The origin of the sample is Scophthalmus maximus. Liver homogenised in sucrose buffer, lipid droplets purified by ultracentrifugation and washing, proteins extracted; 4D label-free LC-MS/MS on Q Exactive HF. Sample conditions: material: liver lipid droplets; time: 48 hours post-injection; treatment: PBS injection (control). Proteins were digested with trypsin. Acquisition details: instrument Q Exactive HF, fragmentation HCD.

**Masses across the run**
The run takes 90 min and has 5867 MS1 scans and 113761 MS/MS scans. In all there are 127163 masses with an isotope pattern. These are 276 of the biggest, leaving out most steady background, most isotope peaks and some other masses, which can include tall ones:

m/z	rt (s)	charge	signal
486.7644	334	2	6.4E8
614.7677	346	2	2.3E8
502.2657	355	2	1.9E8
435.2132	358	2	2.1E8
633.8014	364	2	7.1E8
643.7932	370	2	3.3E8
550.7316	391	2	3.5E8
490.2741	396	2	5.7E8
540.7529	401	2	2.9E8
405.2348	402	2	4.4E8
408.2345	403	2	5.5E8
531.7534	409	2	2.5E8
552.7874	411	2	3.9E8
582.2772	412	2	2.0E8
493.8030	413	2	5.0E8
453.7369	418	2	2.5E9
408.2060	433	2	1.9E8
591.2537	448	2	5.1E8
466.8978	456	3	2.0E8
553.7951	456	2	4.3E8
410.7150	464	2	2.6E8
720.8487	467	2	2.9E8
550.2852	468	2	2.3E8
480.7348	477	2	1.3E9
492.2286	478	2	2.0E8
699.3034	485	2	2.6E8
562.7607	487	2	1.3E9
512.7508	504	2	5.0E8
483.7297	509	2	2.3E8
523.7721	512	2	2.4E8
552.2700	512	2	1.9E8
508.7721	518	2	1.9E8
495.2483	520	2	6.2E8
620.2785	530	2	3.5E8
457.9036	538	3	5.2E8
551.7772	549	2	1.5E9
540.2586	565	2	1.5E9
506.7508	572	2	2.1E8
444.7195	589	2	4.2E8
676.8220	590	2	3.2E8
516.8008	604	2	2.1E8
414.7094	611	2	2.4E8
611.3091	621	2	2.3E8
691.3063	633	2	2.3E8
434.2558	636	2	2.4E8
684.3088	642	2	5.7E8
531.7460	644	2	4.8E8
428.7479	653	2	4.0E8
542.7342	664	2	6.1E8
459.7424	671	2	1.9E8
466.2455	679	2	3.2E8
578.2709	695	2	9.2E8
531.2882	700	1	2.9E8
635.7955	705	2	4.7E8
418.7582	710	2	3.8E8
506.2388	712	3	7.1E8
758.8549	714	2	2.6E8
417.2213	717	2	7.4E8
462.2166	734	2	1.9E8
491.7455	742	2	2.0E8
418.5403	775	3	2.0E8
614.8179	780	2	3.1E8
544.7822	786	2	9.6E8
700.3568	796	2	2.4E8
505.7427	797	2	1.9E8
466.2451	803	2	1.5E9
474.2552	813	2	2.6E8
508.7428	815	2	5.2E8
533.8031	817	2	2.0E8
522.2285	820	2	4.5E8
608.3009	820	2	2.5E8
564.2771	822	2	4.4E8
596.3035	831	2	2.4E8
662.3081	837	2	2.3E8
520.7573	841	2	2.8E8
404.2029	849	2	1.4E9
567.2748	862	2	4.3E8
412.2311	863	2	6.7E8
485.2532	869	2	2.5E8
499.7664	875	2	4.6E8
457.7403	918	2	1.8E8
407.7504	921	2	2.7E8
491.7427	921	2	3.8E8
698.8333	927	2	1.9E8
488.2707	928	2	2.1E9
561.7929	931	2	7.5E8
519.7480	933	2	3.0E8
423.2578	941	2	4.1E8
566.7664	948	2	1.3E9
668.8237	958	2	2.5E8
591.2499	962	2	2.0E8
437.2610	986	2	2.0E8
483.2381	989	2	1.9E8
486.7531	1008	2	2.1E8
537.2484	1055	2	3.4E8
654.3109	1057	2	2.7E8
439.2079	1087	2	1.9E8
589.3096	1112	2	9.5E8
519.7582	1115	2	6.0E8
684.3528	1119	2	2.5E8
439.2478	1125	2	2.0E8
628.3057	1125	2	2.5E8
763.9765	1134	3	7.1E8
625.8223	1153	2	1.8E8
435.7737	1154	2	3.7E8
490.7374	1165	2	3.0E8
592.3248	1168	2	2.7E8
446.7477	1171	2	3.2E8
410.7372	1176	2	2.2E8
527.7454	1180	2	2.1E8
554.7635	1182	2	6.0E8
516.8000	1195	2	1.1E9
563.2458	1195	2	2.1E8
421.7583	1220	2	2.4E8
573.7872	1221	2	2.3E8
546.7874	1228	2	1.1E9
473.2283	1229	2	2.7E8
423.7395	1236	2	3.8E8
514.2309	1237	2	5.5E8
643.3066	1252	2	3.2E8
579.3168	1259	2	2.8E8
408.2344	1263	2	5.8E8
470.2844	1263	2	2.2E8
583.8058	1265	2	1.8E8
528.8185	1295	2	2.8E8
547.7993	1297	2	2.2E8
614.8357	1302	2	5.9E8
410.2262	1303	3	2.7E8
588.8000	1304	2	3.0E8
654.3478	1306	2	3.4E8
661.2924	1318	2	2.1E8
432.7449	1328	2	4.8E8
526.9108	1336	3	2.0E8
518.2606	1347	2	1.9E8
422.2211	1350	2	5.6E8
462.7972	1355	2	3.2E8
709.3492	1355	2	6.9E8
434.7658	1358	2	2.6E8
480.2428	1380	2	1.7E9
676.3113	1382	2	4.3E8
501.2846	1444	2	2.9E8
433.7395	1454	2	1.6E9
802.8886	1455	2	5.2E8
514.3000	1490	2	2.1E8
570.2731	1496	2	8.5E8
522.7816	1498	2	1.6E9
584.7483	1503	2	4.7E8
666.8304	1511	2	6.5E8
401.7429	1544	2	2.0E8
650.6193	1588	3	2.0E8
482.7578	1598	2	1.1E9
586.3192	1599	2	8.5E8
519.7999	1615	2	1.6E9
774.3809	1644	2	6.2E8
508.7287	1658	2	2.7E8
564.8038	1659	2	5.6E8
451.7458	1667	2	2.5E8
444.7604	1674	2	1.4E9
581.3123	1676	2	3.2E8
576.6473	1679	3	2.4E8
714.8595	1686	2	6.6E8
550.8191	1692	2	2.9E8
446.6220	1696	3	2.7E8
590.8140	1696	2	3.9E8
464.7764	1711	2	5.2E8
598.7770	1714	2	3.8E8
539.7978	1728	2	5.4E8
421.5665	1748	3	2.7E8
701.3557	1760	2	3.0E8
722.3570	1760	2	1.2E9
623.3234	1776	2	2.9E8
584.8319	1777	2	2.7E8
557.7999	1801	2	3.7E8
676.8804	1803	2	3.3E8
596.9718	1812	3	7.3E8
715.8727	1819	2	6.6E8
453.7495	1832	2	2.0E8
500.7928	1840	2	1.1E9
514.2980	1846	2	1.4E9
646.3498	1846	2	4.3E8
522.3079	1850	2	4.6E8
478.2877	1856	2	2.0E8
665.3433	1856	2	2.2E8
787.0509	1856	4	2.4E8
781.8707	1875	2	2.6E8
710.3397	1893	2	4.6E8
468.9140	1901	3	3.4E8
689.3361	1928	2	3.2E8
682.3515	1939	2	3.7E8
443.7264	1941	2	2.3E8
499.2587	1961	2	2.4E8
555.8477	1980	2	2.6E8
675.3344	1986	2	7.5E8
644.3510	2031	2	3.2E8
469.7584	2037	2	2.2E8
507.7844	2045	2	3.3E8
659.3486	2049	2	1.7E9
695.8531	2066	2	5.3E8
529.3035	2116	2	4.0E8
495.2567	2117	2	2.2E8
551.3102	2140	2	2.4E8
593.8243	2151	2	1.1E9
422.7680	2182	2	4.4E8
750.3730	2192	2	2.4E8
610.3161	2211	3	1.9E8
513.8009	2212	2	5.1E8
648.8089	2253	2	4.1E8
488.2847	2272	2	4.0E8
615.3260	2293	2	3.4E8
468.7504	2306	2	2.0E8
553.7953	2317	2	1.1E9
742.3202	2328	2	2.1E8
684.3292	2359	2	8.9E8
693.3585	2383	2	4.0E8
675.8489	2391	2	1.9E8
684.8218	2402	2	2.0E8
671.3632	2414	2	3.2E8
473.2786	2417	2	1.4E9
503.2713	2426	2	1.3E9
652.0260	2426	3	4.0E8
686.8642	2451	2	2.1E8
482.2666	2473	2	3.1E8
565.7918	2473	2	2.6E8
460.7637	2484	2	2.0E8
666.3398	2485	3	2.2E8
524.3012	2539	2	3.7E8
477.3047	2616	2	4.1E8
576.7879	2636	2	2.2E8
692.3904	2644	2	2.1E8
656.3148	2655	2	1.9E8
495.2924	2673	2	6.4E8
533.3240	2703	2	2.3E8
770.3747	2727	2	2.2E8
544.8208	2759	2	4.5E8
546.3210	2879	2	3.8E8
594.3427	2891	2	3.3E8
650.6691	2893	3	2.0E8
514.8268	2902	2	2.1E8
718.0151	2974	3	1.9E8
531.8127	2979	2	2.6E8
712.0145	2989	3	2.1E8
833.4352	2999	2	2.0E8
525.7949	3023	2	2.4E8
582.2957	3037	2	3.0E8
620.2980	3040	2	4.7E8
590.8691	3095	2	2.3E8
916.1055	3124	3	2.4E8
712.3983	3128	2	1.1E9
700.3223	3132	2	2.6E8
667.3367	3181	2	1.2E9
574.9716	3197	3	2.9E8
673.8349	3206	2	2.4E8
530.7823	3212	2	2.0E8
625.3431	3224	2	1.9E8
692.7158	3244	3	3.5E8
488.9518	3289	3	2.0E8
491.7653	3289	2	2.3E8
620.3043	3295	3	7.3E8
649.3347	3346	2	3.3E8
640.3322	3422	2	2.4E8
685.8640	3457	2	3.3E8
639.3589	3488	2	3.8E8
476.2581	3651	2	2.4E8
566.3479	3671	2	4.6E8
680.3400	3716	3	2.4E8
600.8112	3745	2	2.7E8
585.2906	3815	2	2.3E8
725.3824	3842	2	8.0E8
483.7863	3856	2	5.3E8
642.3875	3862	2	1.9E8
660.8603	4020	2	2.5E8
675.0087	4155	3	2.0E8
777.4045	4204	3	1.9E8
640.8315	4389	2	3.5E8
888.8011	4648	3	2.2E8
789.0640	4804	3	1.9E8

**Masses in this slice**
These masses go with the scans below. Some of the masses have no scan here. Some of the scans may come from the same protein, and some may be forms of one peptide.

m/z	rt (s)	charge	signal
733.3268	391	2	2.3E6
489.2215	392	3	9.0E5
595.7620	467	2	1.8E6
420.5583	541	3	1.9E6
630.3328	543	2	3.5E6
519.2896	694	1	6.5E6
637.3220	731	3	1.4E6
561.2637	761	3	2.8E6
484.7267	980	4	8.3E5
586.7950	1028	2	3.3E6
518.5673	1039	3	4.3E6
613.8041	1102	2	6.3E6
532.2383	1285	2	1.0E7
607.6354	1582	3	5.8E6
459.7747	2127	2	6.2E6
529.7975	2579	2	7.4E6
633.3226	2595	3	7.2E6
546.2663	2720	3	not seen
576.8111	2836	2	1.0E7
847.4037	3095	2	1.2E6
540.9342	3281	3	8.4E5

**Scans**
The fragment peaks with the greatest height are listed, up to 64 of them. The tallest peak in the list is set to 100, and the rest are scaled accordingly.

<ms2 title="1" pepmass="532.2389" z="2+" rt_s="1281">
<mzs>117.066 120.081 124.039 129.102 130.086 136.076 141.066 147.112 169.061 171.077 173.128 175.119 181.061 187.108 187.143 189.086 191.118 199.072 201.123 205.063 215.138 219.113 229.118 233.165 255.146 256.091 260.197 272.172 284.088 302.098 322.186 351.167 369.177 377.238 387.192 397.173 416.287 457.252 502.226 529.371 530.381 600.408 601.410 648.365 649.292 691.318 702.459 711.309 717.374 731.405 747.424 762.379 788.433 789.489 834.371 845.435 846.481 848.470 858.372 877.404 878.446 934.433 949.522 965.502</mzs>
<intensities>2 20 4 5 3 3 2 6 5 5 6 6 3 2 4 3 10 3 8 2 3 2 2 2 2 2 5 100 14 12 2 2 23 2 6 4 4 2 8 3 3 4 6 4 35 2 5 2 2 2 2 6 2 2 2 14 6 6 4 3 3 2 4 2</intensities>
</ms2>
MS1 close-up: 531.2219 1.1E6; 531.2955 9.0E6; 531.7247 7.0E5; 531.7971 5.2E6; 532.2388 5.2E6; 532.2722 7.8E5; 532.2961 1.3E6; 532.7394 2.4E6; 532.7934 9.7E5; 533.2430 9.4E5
Peak labels:
ion	m/z
y1	175.119
y2	272.172
y4	502.226
y5	649.292
y6	762.379
y7	877.404
y8	934.433
b3	302.098
y2-NH3	255.146
b2-H2O	169.061
b3-H2O	284.088
b4-H2O	397.173
internal-DI-CO	201.123
internal-DI	229.118
immonium F	120.081
What it could be:
- EGDIFDDPR | confident, 99%

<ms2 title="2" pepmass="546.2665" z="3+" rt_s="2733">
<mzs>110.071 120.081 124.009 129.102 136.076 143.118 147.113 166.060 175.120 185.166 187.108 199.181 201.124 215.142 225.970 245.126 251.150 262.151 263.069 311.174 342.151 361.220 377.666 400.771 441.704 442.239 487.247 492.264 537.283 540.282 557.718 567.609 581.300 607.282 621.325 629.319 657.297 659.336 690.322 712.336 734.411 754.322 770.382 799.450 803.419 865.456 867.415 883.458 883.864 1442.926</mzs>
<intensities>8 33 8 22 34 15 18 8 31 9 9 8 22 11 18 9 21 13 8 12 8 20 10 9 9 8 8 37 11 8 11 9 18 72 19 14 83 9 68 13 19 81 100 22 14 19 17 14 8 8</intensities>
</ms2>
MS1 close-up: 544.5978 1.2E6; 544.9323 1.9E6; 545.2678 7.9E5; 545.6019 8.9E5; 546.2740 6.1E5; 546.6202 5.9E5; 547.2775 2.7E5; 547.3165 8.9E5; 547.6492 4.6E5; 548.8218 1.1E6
Peak labels:
ion	m/z
y1	175.120
y2	262.151
y3	361.220
y4	492.264
y5	607.282
y6	754.322
y6++	377.666
y7	867.415
b2	251.150
b5	657.297
b6	770.382
b7	883.458
b7++	442.239
y2-NH3	245.126
y6-CH4SO	690.322
b7-H2O	865.456
internal-VS	187.108
internal-M[Oxidation]D	263.069
immonium H	110.071
immonium Y	136.076
What it could be:
- IHEYNILM[Oxidation]DMVSR | confident, 99%

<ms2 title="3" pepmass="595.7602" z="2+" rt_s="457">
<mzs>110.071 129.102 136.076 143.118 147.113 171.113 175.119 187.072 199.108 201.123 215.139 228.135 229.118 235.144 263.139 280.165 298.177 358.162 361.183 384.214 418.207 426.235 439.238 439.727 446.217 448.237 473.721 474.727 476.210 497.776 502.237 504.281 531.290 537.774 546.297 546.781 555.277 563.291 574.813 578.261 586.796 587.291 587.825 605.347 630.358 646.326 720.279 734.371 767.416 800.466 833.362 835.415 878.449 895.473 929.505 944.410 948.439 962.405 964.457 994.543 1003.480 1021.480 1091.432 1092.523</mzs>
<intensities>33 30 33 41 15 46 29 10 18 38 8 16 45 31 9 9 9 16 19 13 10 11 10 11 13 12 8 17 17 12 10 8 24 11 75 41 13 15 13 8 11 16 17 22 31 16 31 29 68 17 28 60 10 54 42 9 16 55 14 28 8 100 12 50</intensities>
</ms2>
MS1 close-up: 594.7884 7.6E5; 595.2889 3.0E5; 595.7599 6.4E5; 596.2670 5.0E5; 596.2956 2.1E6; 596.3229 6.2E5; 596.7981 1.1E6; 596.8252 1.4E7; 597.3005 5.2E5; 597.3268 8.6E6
Peak labels:
ion	m/z
y1	175.119
y3	361.183
y4	476.210
y6	720.279
y7	833.362
y8	962.405
b2	229.118
b3	358.162
a2	201.123
What it could be:
- VEELDEN[Deamidated]GER | confident, 99%

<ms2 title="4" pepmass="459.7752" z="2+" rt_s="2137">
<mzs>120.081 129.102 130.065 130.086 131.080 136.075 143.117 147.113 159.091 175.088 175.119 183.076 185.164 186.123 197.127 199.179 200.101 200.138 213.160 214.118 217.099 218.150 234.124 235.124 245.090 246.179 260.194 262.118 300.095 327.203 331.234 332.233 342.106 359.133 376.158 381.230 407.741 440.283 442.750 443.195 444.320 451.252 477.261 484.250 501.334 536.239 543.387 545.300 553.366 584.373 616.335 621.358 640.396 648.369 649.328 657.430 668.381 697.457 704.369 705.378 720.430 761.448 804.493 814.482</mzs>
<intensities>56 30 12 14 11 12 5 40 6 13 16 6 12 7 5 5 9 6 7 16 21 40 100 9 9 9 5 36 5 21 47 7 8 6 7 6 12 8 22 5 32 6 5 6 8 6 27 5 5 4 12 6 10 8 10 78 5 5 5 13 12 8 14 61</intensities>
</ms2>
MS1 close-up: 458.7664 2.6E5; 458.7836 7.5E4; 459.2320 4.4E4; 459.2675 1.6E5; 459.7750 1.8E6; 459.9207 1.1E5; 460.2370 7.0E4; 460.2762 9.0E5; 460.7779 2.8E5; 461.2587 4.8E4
Peak labels:
ion	m/z
y1	147.113
y2	218.150
y3	331.234
y4	444.320
y5	543.387
y6	657.430
y7	804.493
b2	262.118
b3	376.158
y1-H2O	129.102
y1-NH3	130.086
y2-H2O	200.138
y6-NH3	640.396
b2-NH3	245.090
b3-NH3	359.133
a2	234.124
internal-VI-CO	185.164
internal-NV-CO	186.123
internal-VI	213.160
internal-NV	214.118
internal-NVI	327.203
internal-NVIL	440.283
immonium F	120.081
What it could be:
- NFNVILAK | confident, 99%

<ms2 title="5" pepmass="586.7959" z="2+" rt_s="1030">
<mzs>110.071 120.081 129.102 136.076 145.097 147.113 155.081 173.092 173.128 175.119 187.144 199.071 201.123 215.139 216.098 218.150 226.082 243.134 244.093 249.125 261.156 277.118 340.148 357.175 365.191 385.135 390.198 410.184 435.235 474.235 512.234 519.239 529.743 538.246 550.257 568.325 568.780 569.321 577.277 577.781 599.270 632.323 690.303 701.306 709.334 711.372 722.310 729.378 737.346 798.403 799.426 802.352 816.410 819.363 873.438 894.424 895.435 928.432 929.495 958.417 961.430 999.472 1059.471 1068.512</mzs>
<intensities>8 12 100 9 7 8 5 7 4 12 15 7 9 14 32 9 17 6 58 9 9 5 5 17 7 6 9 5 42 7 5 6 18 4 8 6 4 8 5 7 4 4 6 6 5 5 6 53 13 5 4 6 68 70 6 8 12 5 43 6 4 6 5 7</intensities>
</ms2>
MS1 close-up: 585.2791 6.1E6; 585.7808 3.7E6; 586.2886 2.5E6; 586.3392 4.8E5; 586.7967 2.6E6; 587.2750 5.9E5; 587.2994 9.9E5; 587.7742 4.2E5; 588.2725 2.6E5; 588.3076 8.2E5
Peak labels:
ion	m/z
y1	147.113
y2	218.150
y4	390.198
y5	519.239
y6	632.323
y7	729.378
y7++	365.191
y8	816.410
y9	929.495
b2	244.093
b3	357.175
y1-H2O	129.102
y2-NH3	201.123
y7-H2O	711.372
y8-H2O	798.403
b2-H2O	226.082
b3-NH3	340.148
a2	216.098
internal-EI-CO	215.139
internal-EI	243.134
internal-PLEGD	512.234
What it could be:
- NEISPLEGDAK | confident, 99%

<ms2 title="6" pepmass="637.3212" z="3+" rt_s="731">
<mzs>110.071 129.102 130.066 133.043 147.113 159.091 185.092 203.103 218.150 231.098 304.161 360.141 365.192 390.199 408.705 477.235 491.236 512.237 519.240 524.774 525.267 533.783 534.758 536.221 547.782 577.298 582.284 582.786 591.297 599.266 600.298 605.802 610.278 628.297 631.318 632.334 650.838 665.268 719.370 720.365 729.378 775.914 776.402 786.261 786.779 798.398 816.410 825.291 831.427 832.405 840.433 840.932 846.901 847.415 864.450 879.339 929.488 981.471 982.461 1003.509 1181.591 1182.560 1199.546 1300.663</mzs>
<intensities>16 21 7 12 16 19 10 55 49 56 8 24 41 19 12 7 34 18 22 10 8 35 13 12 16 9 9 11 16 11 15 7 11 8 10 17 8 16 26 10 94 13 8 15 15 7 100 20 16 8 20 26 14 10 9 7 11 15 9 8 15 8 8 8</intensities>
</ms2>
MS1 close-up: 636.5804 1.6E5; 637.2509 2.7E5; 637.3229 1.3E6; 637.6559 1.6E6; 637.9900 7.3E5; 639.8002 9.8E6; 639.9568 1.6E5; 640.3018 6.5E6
Against scan 5, the neutral mass is about 737.36 Da heavier. Recurring here: scan 5's y1, y2, y4, y5, y7, y7++, y8 and y9. Moved by the same mass: scan 5's b2 to 981.471 (b8 here).
Peak labels:
ion	m/z
y1	147.113
y2	218.150
y4	390.199
y5	519.240
y7	729.378
y7++	365.192
y8	816.410
y8++	408.705
y9	929.488
y12	1300.663
y12++	650.838
y13++	719.370
y14++	775.914
y15++	840.433
b2	231.098
b3	360.141
b5	610.278
b8	981.471
b8++	491.236
b9++	547.782
b10	1181.591
b10++	591.297
b15++	846.901
y1-H2O	129.102
y8-H2O	798.398
y15-H2O++	831.427
b6-H2O	720.365
b10-H2O++	582.284
b10-NH3++	582.786
a2	203.103
precursor-H2O+++	631.318
internal-SP	185.092
internal-PLEGD	512.237
immonium H	110.071
y15++ M+1	840.932
What it could be:
- TEEIHKNEISPLEGDAK | confident, 99%

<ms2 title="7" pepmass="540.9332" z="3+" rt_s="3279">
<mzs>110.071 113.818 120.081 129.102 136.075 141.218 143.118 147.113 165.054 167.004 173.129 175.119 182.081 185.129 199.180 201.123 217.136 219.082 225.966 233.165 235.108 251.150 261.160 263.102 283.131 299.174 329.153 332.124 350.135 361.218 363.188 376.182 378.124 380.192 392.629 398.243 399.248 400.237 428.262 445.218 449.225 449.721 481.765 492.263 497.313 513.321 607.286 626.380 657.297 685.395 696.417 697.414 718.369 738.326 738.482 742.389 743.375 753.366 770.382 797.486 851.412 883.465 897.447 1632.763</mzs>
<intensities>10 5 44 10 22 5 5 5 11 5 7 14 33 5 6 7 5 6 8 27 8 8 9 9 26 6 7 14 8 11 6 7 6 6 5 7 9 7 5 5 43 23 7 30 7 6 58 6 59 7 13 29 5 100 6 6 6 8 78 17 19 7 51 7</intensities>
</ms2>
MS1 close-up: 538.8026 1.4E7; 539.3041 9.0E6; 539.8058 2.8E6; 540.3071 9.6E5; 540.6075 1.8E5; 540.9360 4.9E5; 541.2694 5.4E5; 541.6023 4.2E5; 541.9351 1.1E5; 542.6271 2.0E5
Compared with scan 2, this peptide measures about 16.00 Da lighter. Recurring here: that scan's b2, b5, b6, b7, y1, y3, y4 and y5. Moved by the same mass: that scan's y6 to 738.326, y7 to 851.412.
Peak labels:
ion	m/z
y1	175.119
y3	361.218
y4	492.263
y5	607.286
y6	738.326
y7	851.412
b2	251.150
b3	380.192
b5	657.297
b5++	329.153
b6	770.382
b7	883.465
a6	742.389
immonium H	110.071
immonium Y	136.075
What it could be:
- IHEYNILMDMVSR | confident, 99%

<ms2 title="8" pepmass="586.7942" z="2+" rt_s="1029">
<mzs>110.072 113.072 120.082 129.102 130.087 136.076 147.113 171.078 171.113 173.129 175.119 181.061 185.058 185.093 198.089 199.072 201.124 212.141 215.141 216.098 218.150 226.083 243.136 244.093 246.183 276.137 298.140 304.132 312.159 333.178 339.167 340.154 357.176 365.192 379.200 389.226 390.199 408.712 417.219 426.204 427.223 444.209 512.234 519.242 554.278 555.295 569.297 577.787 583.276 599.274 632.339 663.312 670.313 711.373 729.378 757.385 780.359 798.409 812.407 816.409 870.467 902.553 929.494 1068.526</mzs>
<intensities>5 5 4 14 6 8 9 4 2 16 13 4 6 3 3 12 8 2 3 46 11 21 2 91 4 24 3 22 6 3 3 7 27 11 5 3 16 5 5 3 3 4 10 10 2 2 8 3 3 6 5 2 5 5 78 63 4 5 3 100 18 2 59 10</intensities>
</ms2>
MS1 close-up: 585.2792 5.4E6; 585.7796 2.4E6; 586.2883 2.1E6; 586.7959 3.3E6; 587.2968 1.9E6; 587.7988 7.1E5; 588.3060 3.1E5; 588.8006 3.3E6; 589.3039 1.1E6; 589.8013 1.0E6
Same precursor as scan 5 and at about the same time. Shared peaks include scan 5's y1, y2, y4, y5, y7, y7++, y8 and y9.
Peak labels:
ion	m/z
y1	147.113
y2	218.150
y3	333.178
y4	390.199
y5	519.242
y7	729.378
y7++	365.192
y8	816.409
y8++	408.712
y9	929.494
b2	244.093
b3	357.176
b4	444.209
y1-H2O	129.102
y1-NH3	130.087
y2-NH3	201.124
y7-H2O	711.373
b2-H2O	226.083
b3-H2O	339.167
b3-NH3	340.154
a2	216.098
precursor-H2O++	577.787
internal-SP	185.093
internal-EI-CO	215.141
internal-EI	243.136
internal-PLEGD	512.234
internal-PLEGDA	583.276
What it could be:
- NEISPLEGDAK | confident, 99%

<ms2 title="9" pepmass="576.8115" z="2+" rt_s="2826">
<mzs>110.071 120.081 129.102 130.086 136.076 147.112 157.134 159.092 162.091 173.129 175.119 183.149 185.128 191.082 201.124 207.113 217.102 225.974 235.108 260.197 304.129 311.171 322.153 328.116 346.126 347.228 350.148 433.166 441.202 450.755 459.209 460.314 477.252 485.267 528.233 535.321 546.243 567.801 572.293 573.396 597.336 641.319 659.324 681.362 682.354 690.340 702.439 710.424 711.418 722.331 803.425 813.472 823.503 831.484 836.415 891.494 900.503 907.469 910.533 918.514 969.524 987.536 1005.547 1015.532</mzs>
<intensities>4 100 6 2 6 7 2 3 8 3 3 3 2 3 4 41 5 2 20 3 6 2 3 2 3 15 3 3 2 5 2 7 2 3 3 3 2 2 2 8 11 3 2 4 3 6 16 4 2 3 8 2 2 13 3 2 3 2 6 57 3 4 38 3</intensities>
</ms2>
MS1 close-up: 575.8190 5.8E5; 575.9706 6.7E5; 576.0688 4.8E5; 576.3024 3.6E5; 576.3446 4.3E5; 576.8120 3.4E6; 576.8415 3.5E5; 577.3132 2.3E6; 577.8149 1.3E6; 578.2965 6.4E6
Peak labels:
ion	m/z
y1	147.112
y2	260.197
y3	347.228
y4	460.314
y5	573.396
y6	702.439
y7	831.484
y8	918.514
y9	1005.547
b2	235.108
y1-H2O	129.102
y1-NH3	130.086
y7-H2O	813.472
y8-H2O	900.503
y8-H2O++	450.755
y9-H2O	987.536
b3-H2O	304.129
b4-H2O	433.166
a2	207.113
precursor-H2O++	567.801
internal-LS-CO	173.129
internal-LS	201.124
internal-SEE-H2O	328.116
internal-SEE	346.126
internal-SEEL	459.209
immonium F	120.081
What it could be:
- FSSEELLSLK | confident, 99%
Probable co-eluting peptide: AAVSILPEVPR, charge 2, m/z 576.35; its peaks: y1 175.119, y5 597.336, y6 710.424, y7 823.503, y8 910.533

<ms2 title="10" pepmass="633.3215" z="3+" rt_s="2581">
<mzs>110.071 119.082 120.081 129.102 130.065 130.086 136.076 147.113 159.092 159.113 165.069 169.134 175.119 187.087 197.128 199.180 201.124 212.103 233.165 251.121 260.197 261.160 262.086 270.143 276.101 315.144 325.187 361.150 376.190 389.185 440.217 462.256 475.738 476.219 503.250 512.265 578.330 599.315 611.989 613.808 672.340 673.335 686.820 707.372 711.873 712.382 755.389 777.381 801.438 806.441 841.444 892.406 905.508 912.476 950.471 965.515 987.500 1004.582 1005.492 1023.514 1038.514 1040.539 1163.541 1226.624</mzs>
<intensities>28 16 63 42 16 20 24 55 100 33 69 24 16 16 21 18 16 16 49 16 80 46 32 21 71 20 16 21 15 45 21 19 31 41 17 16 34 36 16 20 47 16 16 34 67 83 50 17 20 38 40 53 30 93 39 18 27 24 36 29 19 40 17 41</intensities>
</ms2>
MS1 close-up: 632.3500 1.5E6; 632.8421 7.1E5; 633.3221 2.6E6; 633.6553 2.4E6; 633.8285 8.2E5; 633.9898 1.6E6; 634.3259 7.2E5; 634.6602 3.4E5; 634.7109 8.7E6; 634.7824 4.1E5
Peak labels:
ion	m/z
y1	147.113
y2	260.197
y4	462.256
y5	599.315
y7	841.444
y8	912.476
y9	1040.539
y10	1226.624
y10++	613.808
y12++	711.873
y13++	755.389
b2	276.101
b3	389.185
b4	476.219
b6	672.340
y1-H2O	129.102
y1-NH3	130.086
y9-NH3	1023.514
b2-CH4SO	212.103
b3-CH4SO	325.187
precursor-CH4SO+++	611.989
internal-PV-CO	169.134
internal-PV	197.128
internal-LS	201.124
internal-WQ	315.144
immonium H	110.071
immonium W	159.092
What it could be:
- M[Oxidation]QLSPVWQAELHSDLK | confident, 99%

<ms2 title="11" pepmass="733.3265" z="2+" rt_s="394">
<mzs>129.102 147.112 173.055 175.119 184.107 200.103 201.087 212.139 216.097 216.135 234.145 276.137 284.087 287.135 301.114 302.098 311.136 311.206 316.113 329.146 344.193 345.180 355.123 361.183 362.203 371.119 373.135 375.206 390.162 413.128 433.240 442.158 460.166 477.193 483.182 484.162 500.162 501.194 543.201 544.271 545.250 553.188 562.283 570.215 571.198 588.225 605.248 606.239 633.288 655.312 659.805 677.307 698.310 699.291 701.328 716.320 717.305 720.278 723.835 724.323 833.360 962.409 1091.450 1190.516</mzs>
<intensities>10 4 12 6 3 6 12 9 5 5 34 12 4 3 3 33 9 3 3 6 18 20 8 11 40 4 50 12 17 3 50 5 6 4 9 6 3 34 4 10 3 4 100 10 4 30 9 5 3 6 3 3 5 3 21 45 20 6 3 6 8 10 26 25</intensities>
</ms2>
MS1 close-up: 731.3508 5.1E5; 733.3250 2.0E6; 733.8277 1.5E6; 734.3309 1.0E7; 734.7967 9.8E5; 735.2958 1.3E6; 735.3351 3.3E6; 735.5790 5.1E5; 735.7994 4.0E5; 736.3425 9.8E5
Against scan 3, the neutral mass is about 275.13 Da heavier. Shared peaks include that scan's y1, y3, y6, y7 and y8. Moved by the same mass: that scan's b3 to 633.288 (b5 here).
Peak labels:
ion	m/z
y1	175.119
y3	361.183
y5	605.248
y6	720.278
y7	833.360
y8	962.409
y9	1091.450
y10	1190.516
y11++	659.805
b2	276.137
b3	375.206
b5	633.288
y2-NH3	287.135
y5-NH3	588.225
b2-CH4SO	212.139
b3-CH4SO	311.206
precursor-CH4SO++	701.328
precursor-H2O++	724.323
What it could be:
- M[Oxidation]KVEELDEN[Deamidated]GER | fairly confident, 90%

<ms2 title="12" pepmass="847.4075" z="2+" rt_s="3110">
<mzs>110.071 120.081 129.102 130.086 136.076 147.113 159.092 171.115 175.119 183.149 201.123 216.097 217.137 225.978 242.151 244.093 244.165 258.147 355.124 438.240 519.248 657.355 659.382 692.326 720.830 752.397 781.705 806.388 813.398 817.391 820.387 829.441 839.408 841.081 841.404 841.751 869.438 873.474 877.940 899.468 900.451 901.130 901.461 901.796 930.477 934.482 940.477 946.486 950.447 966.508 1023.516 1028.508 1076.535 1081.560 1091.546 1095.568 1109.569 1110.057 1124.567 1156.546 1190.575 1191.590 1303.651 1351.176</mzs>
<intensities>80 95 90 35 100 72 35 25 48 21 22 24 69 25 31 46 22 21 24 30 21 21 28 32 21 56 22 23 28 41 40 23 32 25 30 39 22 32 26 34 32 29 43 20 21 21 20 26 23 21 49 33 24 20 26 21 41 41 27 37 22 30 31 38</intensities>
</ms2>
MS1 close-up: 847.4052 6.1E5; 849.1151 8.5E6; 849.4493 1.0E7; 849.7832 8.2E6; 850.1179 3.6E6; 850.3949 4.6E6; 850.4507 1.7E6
Peak labels: -
What it could be: not identified

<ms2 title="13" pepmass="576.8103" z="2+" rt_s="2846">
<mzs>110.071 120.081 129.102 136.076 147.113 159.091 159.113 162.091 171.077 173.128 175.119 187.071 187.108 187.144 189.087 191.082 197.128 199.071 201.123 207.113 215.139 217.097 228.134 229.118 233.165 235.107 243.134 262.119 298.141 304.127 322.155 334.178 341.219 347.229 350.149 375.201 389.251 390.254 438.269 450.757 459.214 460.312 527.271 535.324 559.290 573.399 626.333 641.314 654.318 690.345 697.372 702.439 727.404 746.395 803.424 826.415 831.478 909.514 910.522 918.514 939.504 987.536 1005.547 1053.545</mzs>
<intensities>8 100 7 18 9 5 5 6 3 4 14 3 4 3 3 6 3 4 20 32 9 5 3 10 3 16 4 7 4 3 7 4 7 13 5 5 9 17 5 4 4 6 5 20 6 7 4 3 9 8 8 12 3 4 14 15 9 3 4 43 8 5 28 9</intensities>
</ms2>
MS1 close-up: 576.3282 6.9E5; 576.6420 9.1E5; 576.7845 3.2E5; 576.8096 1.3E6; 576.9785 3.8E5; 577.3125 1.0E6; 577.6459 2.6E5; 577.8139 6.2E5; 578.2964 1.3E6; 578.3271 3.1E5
The same precursor as scan 9 and at about the same time. Shared peaks include that scan's y1, y3, y4, y5, y6, y7, y8 and y9.
Peak labels:
ion	m/z
y1	147.113
y3	347.229
y4	460.312
y5	573.399
y6	702.439
y7	831.478
y8	918.514
y9	1005.547
b2	235.107
y1-H2O	129.102
y8-H2O++	450.757
y9-H2O	987.536
b2-H2O	217.097
b3-H2O	304.127
a2	207.113
internal-LS-CO	173.128
internal-LS	201.123
internal-EL-CO	215.139
internal-EL	243.134
immonium F	120.081
What it could be:
- FSSEELLSLK | confident, 99%
Probable co-eluting peptide: VESVFLNIEAVNTHR, charge 3, m/z 576.64; its peaks: y1 175.119, b2 229.118, y4 527.271, y5 626.333, y6 697.372, y7 826.415, y8 939.504, y9 1053.545

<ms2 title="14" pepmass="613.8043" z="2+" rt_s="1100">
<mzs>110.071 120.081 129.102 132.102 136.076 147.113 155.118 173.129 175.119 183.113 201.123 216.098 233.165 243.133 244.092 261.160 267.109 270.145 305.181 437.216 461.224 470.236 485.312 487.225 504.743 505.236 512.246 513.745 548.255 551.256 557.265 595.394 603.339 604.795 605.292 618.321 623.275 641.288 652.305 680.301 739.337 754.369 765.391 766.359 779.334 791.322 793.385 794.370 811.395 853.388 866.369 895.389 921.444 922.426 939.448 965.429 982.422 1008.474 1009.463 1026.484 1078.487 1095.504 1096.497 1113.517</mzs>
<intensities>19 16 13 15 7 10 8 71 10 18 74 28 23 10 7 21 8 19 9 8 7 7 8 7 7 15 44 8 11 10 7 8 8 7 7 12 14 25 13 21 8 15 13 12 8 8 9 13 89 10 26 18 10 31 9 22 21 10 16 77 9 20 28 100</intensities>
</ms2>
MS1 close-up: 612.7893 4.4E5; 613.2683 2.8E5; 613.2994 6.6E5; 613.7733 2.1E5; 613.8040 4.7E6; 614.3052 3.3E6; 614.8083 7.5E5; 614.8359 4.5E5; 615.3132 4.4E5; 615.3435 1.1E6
Peak labels:
ion	m/z
y1	132.102
y4	512.246
y5	641.288
y6	754.369
y7	811.395
y8	939.448
y9	1026.484
y9++	513.745
y10	1113.517
y10++	557.265
b2	201.123
b10	1095.504
b10++	548.255
y2-H2O	243.133
y5-H2O	623.275
y7-H2O	793.385
y7-NH3	794.370
y8-H2O	921.444
y8-NH3	922.426
y8-H2O++	461.224
y9-H2O	1008.474
y9-NH3	1009.463
y9-H2O++	504.743
y9-NH3++	505.236
y10-NH3	1096.497
b2-H2O	183.113
b3-H2O	270.145
b10-NH3	1078.487
a2	173.129
precursor-H2O++	604.795
precursor-NH3++	605.292
internal-SQ	216.098
internal-NE	244.092
internal-EH	267.109
internal-GLEH	437.216
immonium H	110.071
What it could be:
- ISSQGLEHNEL | confident, 99%
Probable co-eluting peptide: LFVSGAC[Carbamidomethyl]DASAK, charge 2, m/z 613.30; its peaks: y1 147.113, b2 261.160, y3 305.181, y8 779.334, y9 866.369, y10 965.429

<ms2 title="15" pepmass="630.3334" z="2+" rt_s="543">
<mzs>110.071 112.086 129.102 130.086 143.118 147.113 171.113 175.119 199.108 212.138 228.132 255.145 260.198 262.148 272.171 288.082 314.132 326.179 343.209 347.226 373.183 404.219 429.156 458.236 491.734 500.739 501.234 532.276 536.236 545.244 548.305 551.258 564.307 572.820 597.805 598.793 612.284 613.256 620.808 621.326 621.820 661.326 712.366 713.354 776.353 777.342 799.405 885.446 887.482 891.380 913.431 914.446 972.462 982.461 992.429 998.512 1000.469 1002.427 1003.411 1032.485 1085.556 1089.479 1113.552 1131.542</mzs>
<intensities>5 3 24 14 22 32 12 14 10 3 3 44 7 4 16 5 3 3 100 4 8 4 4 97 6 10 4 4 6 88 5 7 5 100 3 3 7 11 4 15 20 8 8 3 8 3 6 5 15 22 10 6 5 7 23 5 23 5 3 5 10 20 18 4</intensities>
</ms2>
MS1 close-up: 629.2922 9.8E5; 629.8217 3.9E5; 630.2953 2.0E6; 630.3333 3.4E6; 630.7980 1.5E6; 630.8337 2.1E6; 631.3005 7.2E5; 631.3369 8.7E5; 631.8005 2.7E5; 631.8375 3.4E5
Peak labels:
ion	m/z
y1	147.113
y2	260.198
y3	347.226
y5	548.305
y8	887.482
y10++	572.820
b3	373.183
b6	712.366
b8	913.431
b9	1000.469
b9++	500.739
b10	1113.552
y1-H2O	129.102
y1-NH3	130.086
y10-NH3++	564.307
b9-H2O	982.461
b9-H2O++	491.734
a8	885.446
a10	1085.556
precursor-H2O++	621.326
precursor-NH3++	621.820
immonium R-NH3	112.086
What it could be:
- DTRPLESNSLK | confident, 99%
Probable co-eluting peptide: GIPTDDEQATGR, charge 2, m/z 630.30; its peaks: b2 171.113, y1 175.119, y6 661.326, y7 776.353, y8 891.380, y9 992.429, y10 1089.479

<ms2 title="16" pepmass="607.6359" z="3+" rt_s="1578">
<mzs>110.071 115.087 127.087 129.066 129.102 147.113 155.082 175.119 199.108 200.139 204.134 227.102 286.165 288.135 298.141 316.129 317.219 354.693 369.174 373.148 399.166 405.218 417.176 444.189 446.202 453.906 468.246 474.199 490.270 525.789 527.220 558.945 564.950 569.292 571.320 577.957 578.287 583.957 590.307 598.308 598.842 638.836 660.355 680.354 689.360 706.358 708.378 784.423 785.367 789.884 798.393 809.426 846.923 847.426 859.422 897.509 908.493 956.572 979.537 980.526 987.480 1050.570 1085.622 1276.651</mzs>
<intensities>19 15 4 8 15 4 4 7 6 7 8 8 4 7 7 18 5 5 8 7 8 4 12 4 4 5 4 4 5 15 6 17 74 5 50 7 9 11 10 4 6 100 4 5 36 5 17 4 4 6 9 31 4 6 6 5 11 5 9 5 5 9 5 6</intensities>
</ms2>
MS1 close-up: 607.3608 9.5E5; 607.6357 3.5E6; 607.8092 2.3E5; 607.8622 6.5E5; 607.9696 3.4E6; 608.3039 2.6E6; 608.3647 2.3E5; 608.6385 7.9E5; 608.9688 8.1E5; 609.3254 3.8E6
Peak labels: -
What it could be: unidentified
Some peaks fit a peptide that may have been co-isolated: KEDAQLVILGK, charge 2, m/z 607.36; its peaks: y1 147.113, y2 204.134, y3 317.219, b7 784.423, b8 897.509, y9 956.572, y10 1085.622

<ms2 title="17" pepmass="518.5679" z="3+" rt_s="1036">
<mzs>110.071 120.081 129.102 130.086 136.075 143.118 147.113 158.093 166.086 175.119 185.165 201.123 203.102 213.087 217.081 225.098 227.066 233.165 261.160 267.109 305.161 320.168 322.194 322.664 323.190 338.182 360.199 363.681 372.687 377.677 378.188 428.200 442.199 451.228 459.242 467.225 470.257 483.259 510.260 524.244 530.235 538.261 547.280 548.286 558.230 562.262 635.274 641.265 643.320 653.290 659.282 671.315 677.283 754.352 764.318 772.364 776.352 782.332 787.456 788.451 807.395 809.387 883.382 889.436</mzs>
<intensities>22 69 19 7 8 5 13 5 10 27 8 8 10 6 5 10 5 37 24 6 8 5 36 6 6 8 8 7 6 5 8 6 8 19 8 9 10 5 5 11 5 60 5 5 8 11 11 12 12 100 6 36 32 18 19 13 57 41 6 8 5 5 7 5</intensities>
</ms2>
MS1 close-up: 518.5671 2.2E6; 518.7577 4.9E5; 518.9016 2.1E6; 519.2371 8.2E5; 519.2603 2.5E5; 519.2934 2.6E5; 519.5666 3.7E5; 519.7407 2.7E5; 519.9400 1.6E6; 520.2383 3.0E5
Peak labels:
ion	m/z
y1	175.119
y3	451.228
y4	538.261
y5	653.290
y6	782.332
y7	883.382
y7++	442.199
y11++	677.283
b2	201.123
b3	338.182
b4	467.225
b5	524.244
b6	671.315
b7	772.364
y1-NH3	158.093
y2-NH3	305.161
y5-H2O	635.274
y6-H2O	764.318
b3-H2O	320.168
b7-H2O	754.352
b7-H2O++	377.677
a6	643.320
internal-SE	217.081
internal-SH	225.098
internal-HE	267.109
immonium H	110.071
immonium F	120.081
What it could be:
- LSHEGFTEDSEFR | confident, 99%

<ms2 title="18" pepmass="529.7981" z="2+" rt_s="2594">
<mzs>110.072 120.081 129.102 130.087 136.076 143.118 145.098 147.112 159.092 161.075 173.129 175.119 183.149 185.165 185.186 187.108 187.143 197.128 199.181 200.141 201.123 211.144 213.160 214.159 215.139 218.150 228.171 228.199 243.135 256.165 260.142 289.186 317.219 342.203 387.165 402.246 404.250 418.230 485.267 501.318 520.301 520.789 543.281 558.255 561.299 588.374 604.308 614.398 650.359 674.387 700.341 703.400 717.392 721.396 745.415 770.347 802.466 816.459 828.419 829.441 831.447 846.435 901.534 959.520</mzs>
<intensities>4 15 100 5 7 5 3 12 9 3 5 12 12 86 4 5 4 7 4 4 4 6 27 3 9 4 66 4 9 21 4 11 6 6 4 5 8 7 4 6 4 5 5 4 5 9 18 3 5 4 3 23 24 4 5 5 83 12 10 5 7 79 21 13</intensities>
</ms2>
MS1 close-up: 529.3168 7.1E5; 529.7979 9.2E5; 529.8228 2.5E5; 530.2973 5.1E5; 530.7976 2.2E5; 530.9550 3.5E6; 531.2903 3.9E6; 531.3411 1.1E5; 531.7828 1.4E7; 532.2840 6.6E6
Peak labels:
ion	m/z
y1	147.112
y2	218.150
y3	289.186
y4	418.230
y5	604.308
y6	717.392
y7	846.435
y8	959.520
b2	213.160
b3	342.203
y1-H2O	129.102
y1-NH3	130.087
y2-H2O	200.141
y2-NH3	201.123
y7-H2O	828.419
a2	185.165
precursor-H2O++	520.789
internal-WEA	387.165
internal-ELWE	558.255
immonium W	159.092
What it could be:
- VIELWEAAK | confident, 99%

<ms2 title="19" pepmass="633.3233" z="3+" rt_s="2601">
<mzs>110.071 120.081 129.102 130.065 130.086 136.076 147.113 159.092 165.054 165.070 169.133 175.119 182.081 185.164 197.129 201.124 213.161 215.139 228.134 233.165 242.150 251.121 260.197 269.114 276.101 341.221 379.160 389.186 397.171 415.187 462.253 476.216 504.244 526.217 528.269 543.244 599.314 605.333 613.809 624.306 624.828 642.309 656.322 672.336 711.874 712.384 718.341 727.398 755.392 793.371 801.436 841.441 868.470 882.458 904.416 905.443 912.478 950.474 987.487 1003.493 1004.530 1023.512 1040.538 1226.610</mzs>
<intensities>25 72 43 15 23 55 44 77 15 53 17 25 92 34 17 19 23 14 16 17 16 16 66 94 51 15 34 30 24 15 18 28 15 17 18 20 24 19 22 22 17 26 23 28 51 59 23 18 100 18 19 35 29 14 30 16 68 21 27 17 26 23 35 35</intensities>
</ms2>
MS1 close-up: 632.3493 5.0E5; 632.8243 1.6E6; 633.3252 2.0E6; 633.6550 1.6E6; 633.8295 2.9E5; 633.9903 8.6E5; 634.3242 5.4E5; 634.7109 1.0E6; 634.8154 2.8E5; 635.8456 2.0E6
Same precursor as scan 10 and at about the same time. Recurring here: that scan's y5, y7, y8, y9, y10, y10++, y12++ and y13++.
Peak labels:
ion	m/z
y1	147.113
y2	260.197
y4	462.253
y5	599.314
y7	841.441
y8	912.478
y9	1040.538
y10	1226.610
y10++	613.809
y12++	711.874
y13++	755.392
b2	276.101
b3	389.186
b4	476.216
b6	672.336
y1-H2O	129.102
y1-NH3	130.086
y9-NH3	1023.512
immonium H	110.071
immonium W	159.092
What it could be:
- M[Oxidation]QLSPVWQAELHSDLK | confident, 99%

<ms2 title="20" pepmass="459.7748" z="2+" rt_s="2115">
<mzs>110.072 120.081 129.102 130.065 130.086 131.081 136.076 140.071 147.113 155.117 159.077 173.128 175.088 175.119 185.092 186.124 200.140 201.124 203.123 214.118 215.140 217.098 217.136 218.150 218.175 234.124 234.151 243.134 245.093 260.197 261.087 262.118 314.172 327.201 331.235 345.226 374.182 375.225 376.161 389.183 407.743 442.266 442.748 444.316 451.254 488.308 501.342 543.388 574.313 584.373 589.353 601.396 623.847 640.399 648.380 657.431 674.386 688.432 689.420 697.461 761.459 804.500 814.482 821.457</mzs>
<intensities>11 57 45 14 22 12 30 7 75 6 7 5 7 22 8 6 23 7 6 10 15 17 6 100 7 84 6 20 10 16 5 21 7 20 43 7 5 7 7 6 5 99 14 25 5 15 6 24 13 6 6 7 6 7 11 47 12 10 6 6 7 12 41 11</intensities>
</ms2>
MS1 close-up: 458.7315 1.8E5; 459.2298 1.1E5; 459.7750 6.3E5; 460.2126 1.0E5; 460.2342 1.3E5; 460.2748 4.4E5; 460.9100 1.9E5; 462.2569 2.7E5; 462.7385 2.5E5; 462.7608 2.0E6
Same precursor as scan 4 and at about the same time. Shared peaks include scan 4's b3, y1, y2, y3, y4, y5, y6 and y7.
Peak labels:
ion	m/z
y1	147.113
y2	218.150
y3	331.235
y4	444.316
y5	543.388
y6	657.431
y7	804.500
b2	262.118
b3	376.161
y1-H2O	129.102
y1-NH3	130.086
y2-H2O	200.140
y2-NH3	201.124
y6-NH3	640.399
b2-NH3	245.093
a2	234.124
precursor-NH3++	451.254
internal-NV-CO	186.124
internal-NV	214.118
internal-NVI	327.201
immonium F	120.081
What it could be:
- NFNVILAK | confident, 99%

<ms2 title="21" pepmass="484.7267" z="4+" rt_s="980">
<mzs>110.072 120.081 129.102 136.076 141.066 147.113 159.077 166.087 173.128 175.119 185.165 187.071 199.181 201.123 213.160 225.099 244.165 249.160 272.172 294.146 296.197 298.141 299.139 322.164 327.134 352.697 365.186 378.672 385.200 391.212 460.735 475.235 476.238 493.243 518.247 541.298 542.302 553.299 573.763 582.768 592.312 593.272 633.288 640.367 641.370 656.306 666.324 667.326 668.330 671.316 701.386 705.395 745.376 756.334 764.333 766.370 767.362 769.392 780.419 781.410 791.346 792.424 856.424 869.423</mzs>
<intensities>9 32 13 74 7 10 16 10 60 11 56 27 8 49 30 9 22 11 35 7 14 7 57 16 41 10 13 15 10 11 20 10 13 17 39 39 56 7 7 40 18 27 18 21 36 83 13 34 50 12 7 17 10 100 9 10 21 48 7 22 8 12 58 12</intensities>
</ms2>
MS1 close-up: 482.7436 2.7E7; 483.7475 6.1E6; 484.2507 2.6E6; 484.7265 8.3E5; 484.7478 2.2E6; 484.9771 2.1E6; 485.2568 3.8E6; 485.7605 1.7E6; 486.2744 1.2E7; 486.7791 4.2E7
Relative to scan 17, this peptide measures about 382.20 Da heavier. The peaks in common include that scan's b2, b6 and y1. Moved by the same mass, divided by the ion's charge: that scan's y7++ to 633.288 (y10++ here).
Peak labels:
ion	m/z
y1	175.119
y2	272.172
y5++	352.697
y7++	460.735
y8++	518.247
y9++	582.768
y10++	633.288
b2	201.123
b6	671.316
y9-H2O++	573.763
y13-NH3++	791.346
a2	173.128
immonium H	110.072
immonium F	120.081
What it could be:
- LSHEGFTEDSEFREPR | confident, 99%

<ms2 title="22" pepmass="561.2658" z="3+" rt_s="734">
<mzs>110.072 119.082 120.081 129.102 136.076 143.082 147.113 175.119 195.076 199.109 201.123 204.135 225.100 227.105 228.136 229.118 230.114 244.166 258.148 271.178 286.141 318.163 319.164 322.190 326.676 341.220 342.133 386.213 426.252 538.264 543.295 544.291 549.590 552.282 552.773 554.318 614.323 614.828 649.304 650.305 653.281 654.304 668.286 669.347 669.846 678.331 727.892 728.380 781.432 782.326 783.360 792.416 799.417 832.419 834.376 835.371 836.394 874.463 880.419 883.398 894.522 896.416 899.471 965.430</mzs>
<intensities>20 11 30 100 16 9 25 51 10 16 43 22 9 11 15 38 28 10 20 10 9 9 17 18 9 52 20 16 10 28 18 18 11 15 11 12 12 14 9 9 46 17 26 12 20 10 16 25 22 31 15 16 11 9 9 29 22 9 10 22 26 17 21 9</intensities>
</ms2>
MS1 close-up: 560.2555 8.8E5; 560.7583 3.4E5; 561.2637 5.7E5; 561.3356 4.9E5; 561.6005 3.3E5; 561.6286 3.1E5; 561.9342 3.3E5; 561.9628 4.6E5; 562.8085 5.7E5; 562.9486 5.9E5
Relative to scan 17, the neutral mass is about 128.09 Da heavier. Shared peaks include scan 17's y1, y4, y5 and y6. Shifted by that mass: that scan's b6 to 799.417 (b7 here).
Peak labels:
ion	m/z
y1	175.119
y2	322.190
y4	538.264
y5	653.281
y6	782.326
b6++	326.676
b7	799.417
y11-H2O++	668.286
b6-NH3++	318.163
immonium H	110.072
immonium F	120.081
What it could be:
- KLSHEGFTEDSEFR | confident, 99%

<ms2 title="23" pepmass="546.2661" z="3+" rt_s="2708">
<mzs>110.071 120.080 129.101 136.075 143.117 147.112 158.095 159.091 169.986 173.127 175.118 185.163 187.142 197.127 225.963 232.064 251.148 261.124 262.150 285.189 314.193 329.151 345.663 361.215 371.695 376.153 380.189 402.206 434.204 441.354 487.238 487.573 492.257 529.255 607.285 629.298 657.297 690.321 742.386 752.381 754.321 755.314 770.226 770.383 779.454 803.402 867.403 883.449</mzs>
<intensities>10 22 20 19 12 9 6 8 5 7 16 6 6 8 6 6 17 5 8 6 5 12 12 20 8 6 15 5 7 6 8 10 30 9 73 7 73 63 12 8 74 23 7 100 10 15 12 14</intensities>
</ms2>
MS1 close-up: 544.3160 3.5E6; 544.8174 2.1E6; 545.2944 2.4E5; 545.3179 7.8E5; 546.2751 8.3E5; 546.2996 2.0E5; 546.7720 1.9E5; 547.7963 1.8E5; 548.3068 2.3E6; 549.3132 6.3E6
Same precursor as scan 2 and at about the same time. Recurring here: that scan's b6, y1, y2, y3, y4, y5, y6 and y7.
Peak labels:
ion	m/z
y1	175.118
y2	262.150
y3	361.215
y4	492.257
y5	607.285
y6	754.321
y7	867.403
y7++	434.204
y10++	629.298
b2	251.148
b3	380.189
b5	657.297
b5++	329.151
b6	770.383
y1-NH3	158.095
y6-CH4SO	690.321
y7-CH4SO	803.402
y7-CH4SO++	402.206
a6	742.386
internal-LM[Oxidation]	261.124
internal-LM[Oxidation]D	376.153
immonium H	110.071
immonium Y	136.075
What it could be:
- IHEYNILM[Oxidation]DMVSR | confident, 99%

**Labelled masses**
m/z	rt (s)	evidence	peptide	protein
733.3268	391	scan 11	M[Oxidation]KVEELDEN[Deamidated]GER	Alpha-2-macroglobulin receptor-associated protein (A0A6A4T489)
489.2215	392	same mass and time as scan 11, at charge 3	M[Oxidation]KVEELDEN[Deamidated]GER	Alpha-2-macroglobulin receptor-associated protein (A0A6A4T489)
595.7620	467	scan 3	VEELDEN[Deamidated]GER	Alpha-2-macroglobulin receptor-associated protein (A0A6A4T489)
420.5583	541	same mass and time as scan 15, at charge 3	DTRPLESNSLK	Alpha-2-macroglobulin receptor-associated protein (A0A6A4T489)
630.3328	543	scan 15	DTRPLESNSLK	Alpha-2-macroglobulin receptor-associated protein (A0A6A4T489)
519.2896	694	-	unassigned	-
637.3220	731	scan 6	TEEIHKNEISPLEGDAK	Alpha-2-macroglobulin receptor-associated protein (A0A6A4T489)
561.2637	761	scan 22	KLSHEGFTEDSEFR	Alpha-2-macroglobulin receptor-associated protein (A0A6A4T489)
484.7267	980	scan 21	LSHEGFTEDSEFREPR	Alpha-2-macroglobulin receptor-associated protein (A0A6A4T489)
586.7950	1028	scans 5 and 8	NEISPLEGDAK	Alpha-2-macroglobulin receptor-associated protein (A0A6A4T489)
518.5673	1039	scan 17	LSHEGFTEDSEFR	Alpha-2-macroglobulin receptor-associated protein (A0A6A4T489)
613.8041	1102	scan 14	ISSQGLEHNEL	Alpha-2-macroglobulin receptor-associated protein (A0A6A4T489)
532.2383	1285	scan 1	EGDIFDDPR	Alpha-2-macroglobulin receptor-associated protein (A0A6A4T489)
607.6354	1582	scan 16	unassigned	-
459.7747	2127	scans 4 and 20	NFNVILAK	Alpha-2-macroglobulin receptor-associated protein (A0A6A4T489)
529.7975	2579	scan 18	VIELWEAAK	Alpha-2-macroglobulin receptor-associated protein (A0A6A4T489)
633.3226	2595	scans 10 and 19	M[Oxidation]QLSPVWQAELHSDLK	Alpha-2-macroglobulin receptor-associated protein (A0A6A4T489)
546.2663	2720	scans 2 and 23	IHEYNILM[Oxidation]DMVSR	Alpha-2-macroglobulin receptor-associated protein (A0A6A4T489)
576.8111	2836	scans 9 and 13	FSSEELLSLK	Alpha-2-macroglobulin receptor-associated protein (A0A6A4T489)
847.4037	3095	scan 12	unassigned	-
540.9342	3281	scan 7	IHEYNILMDMVSR	Alpha-2-macroglobulin receptor-associated protein (A0A6A4T489)

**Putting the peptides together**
- Scans 1, 2, 3, 4, 5, 6, 7, 8, 9, 10, 11, 13, 14, 15, 17, 18, 19, 20, 21, 22 and 23: 15 peptides of Alpha-2-macroglobulin receptor-associated protein (F2P81_010895, A0A6A4T489). These scans cover residues 269-284, 296-307, 314-321, 329-339, 345-353, 367-376, 386-415, 442-467 and 551-561 of its 561 residues.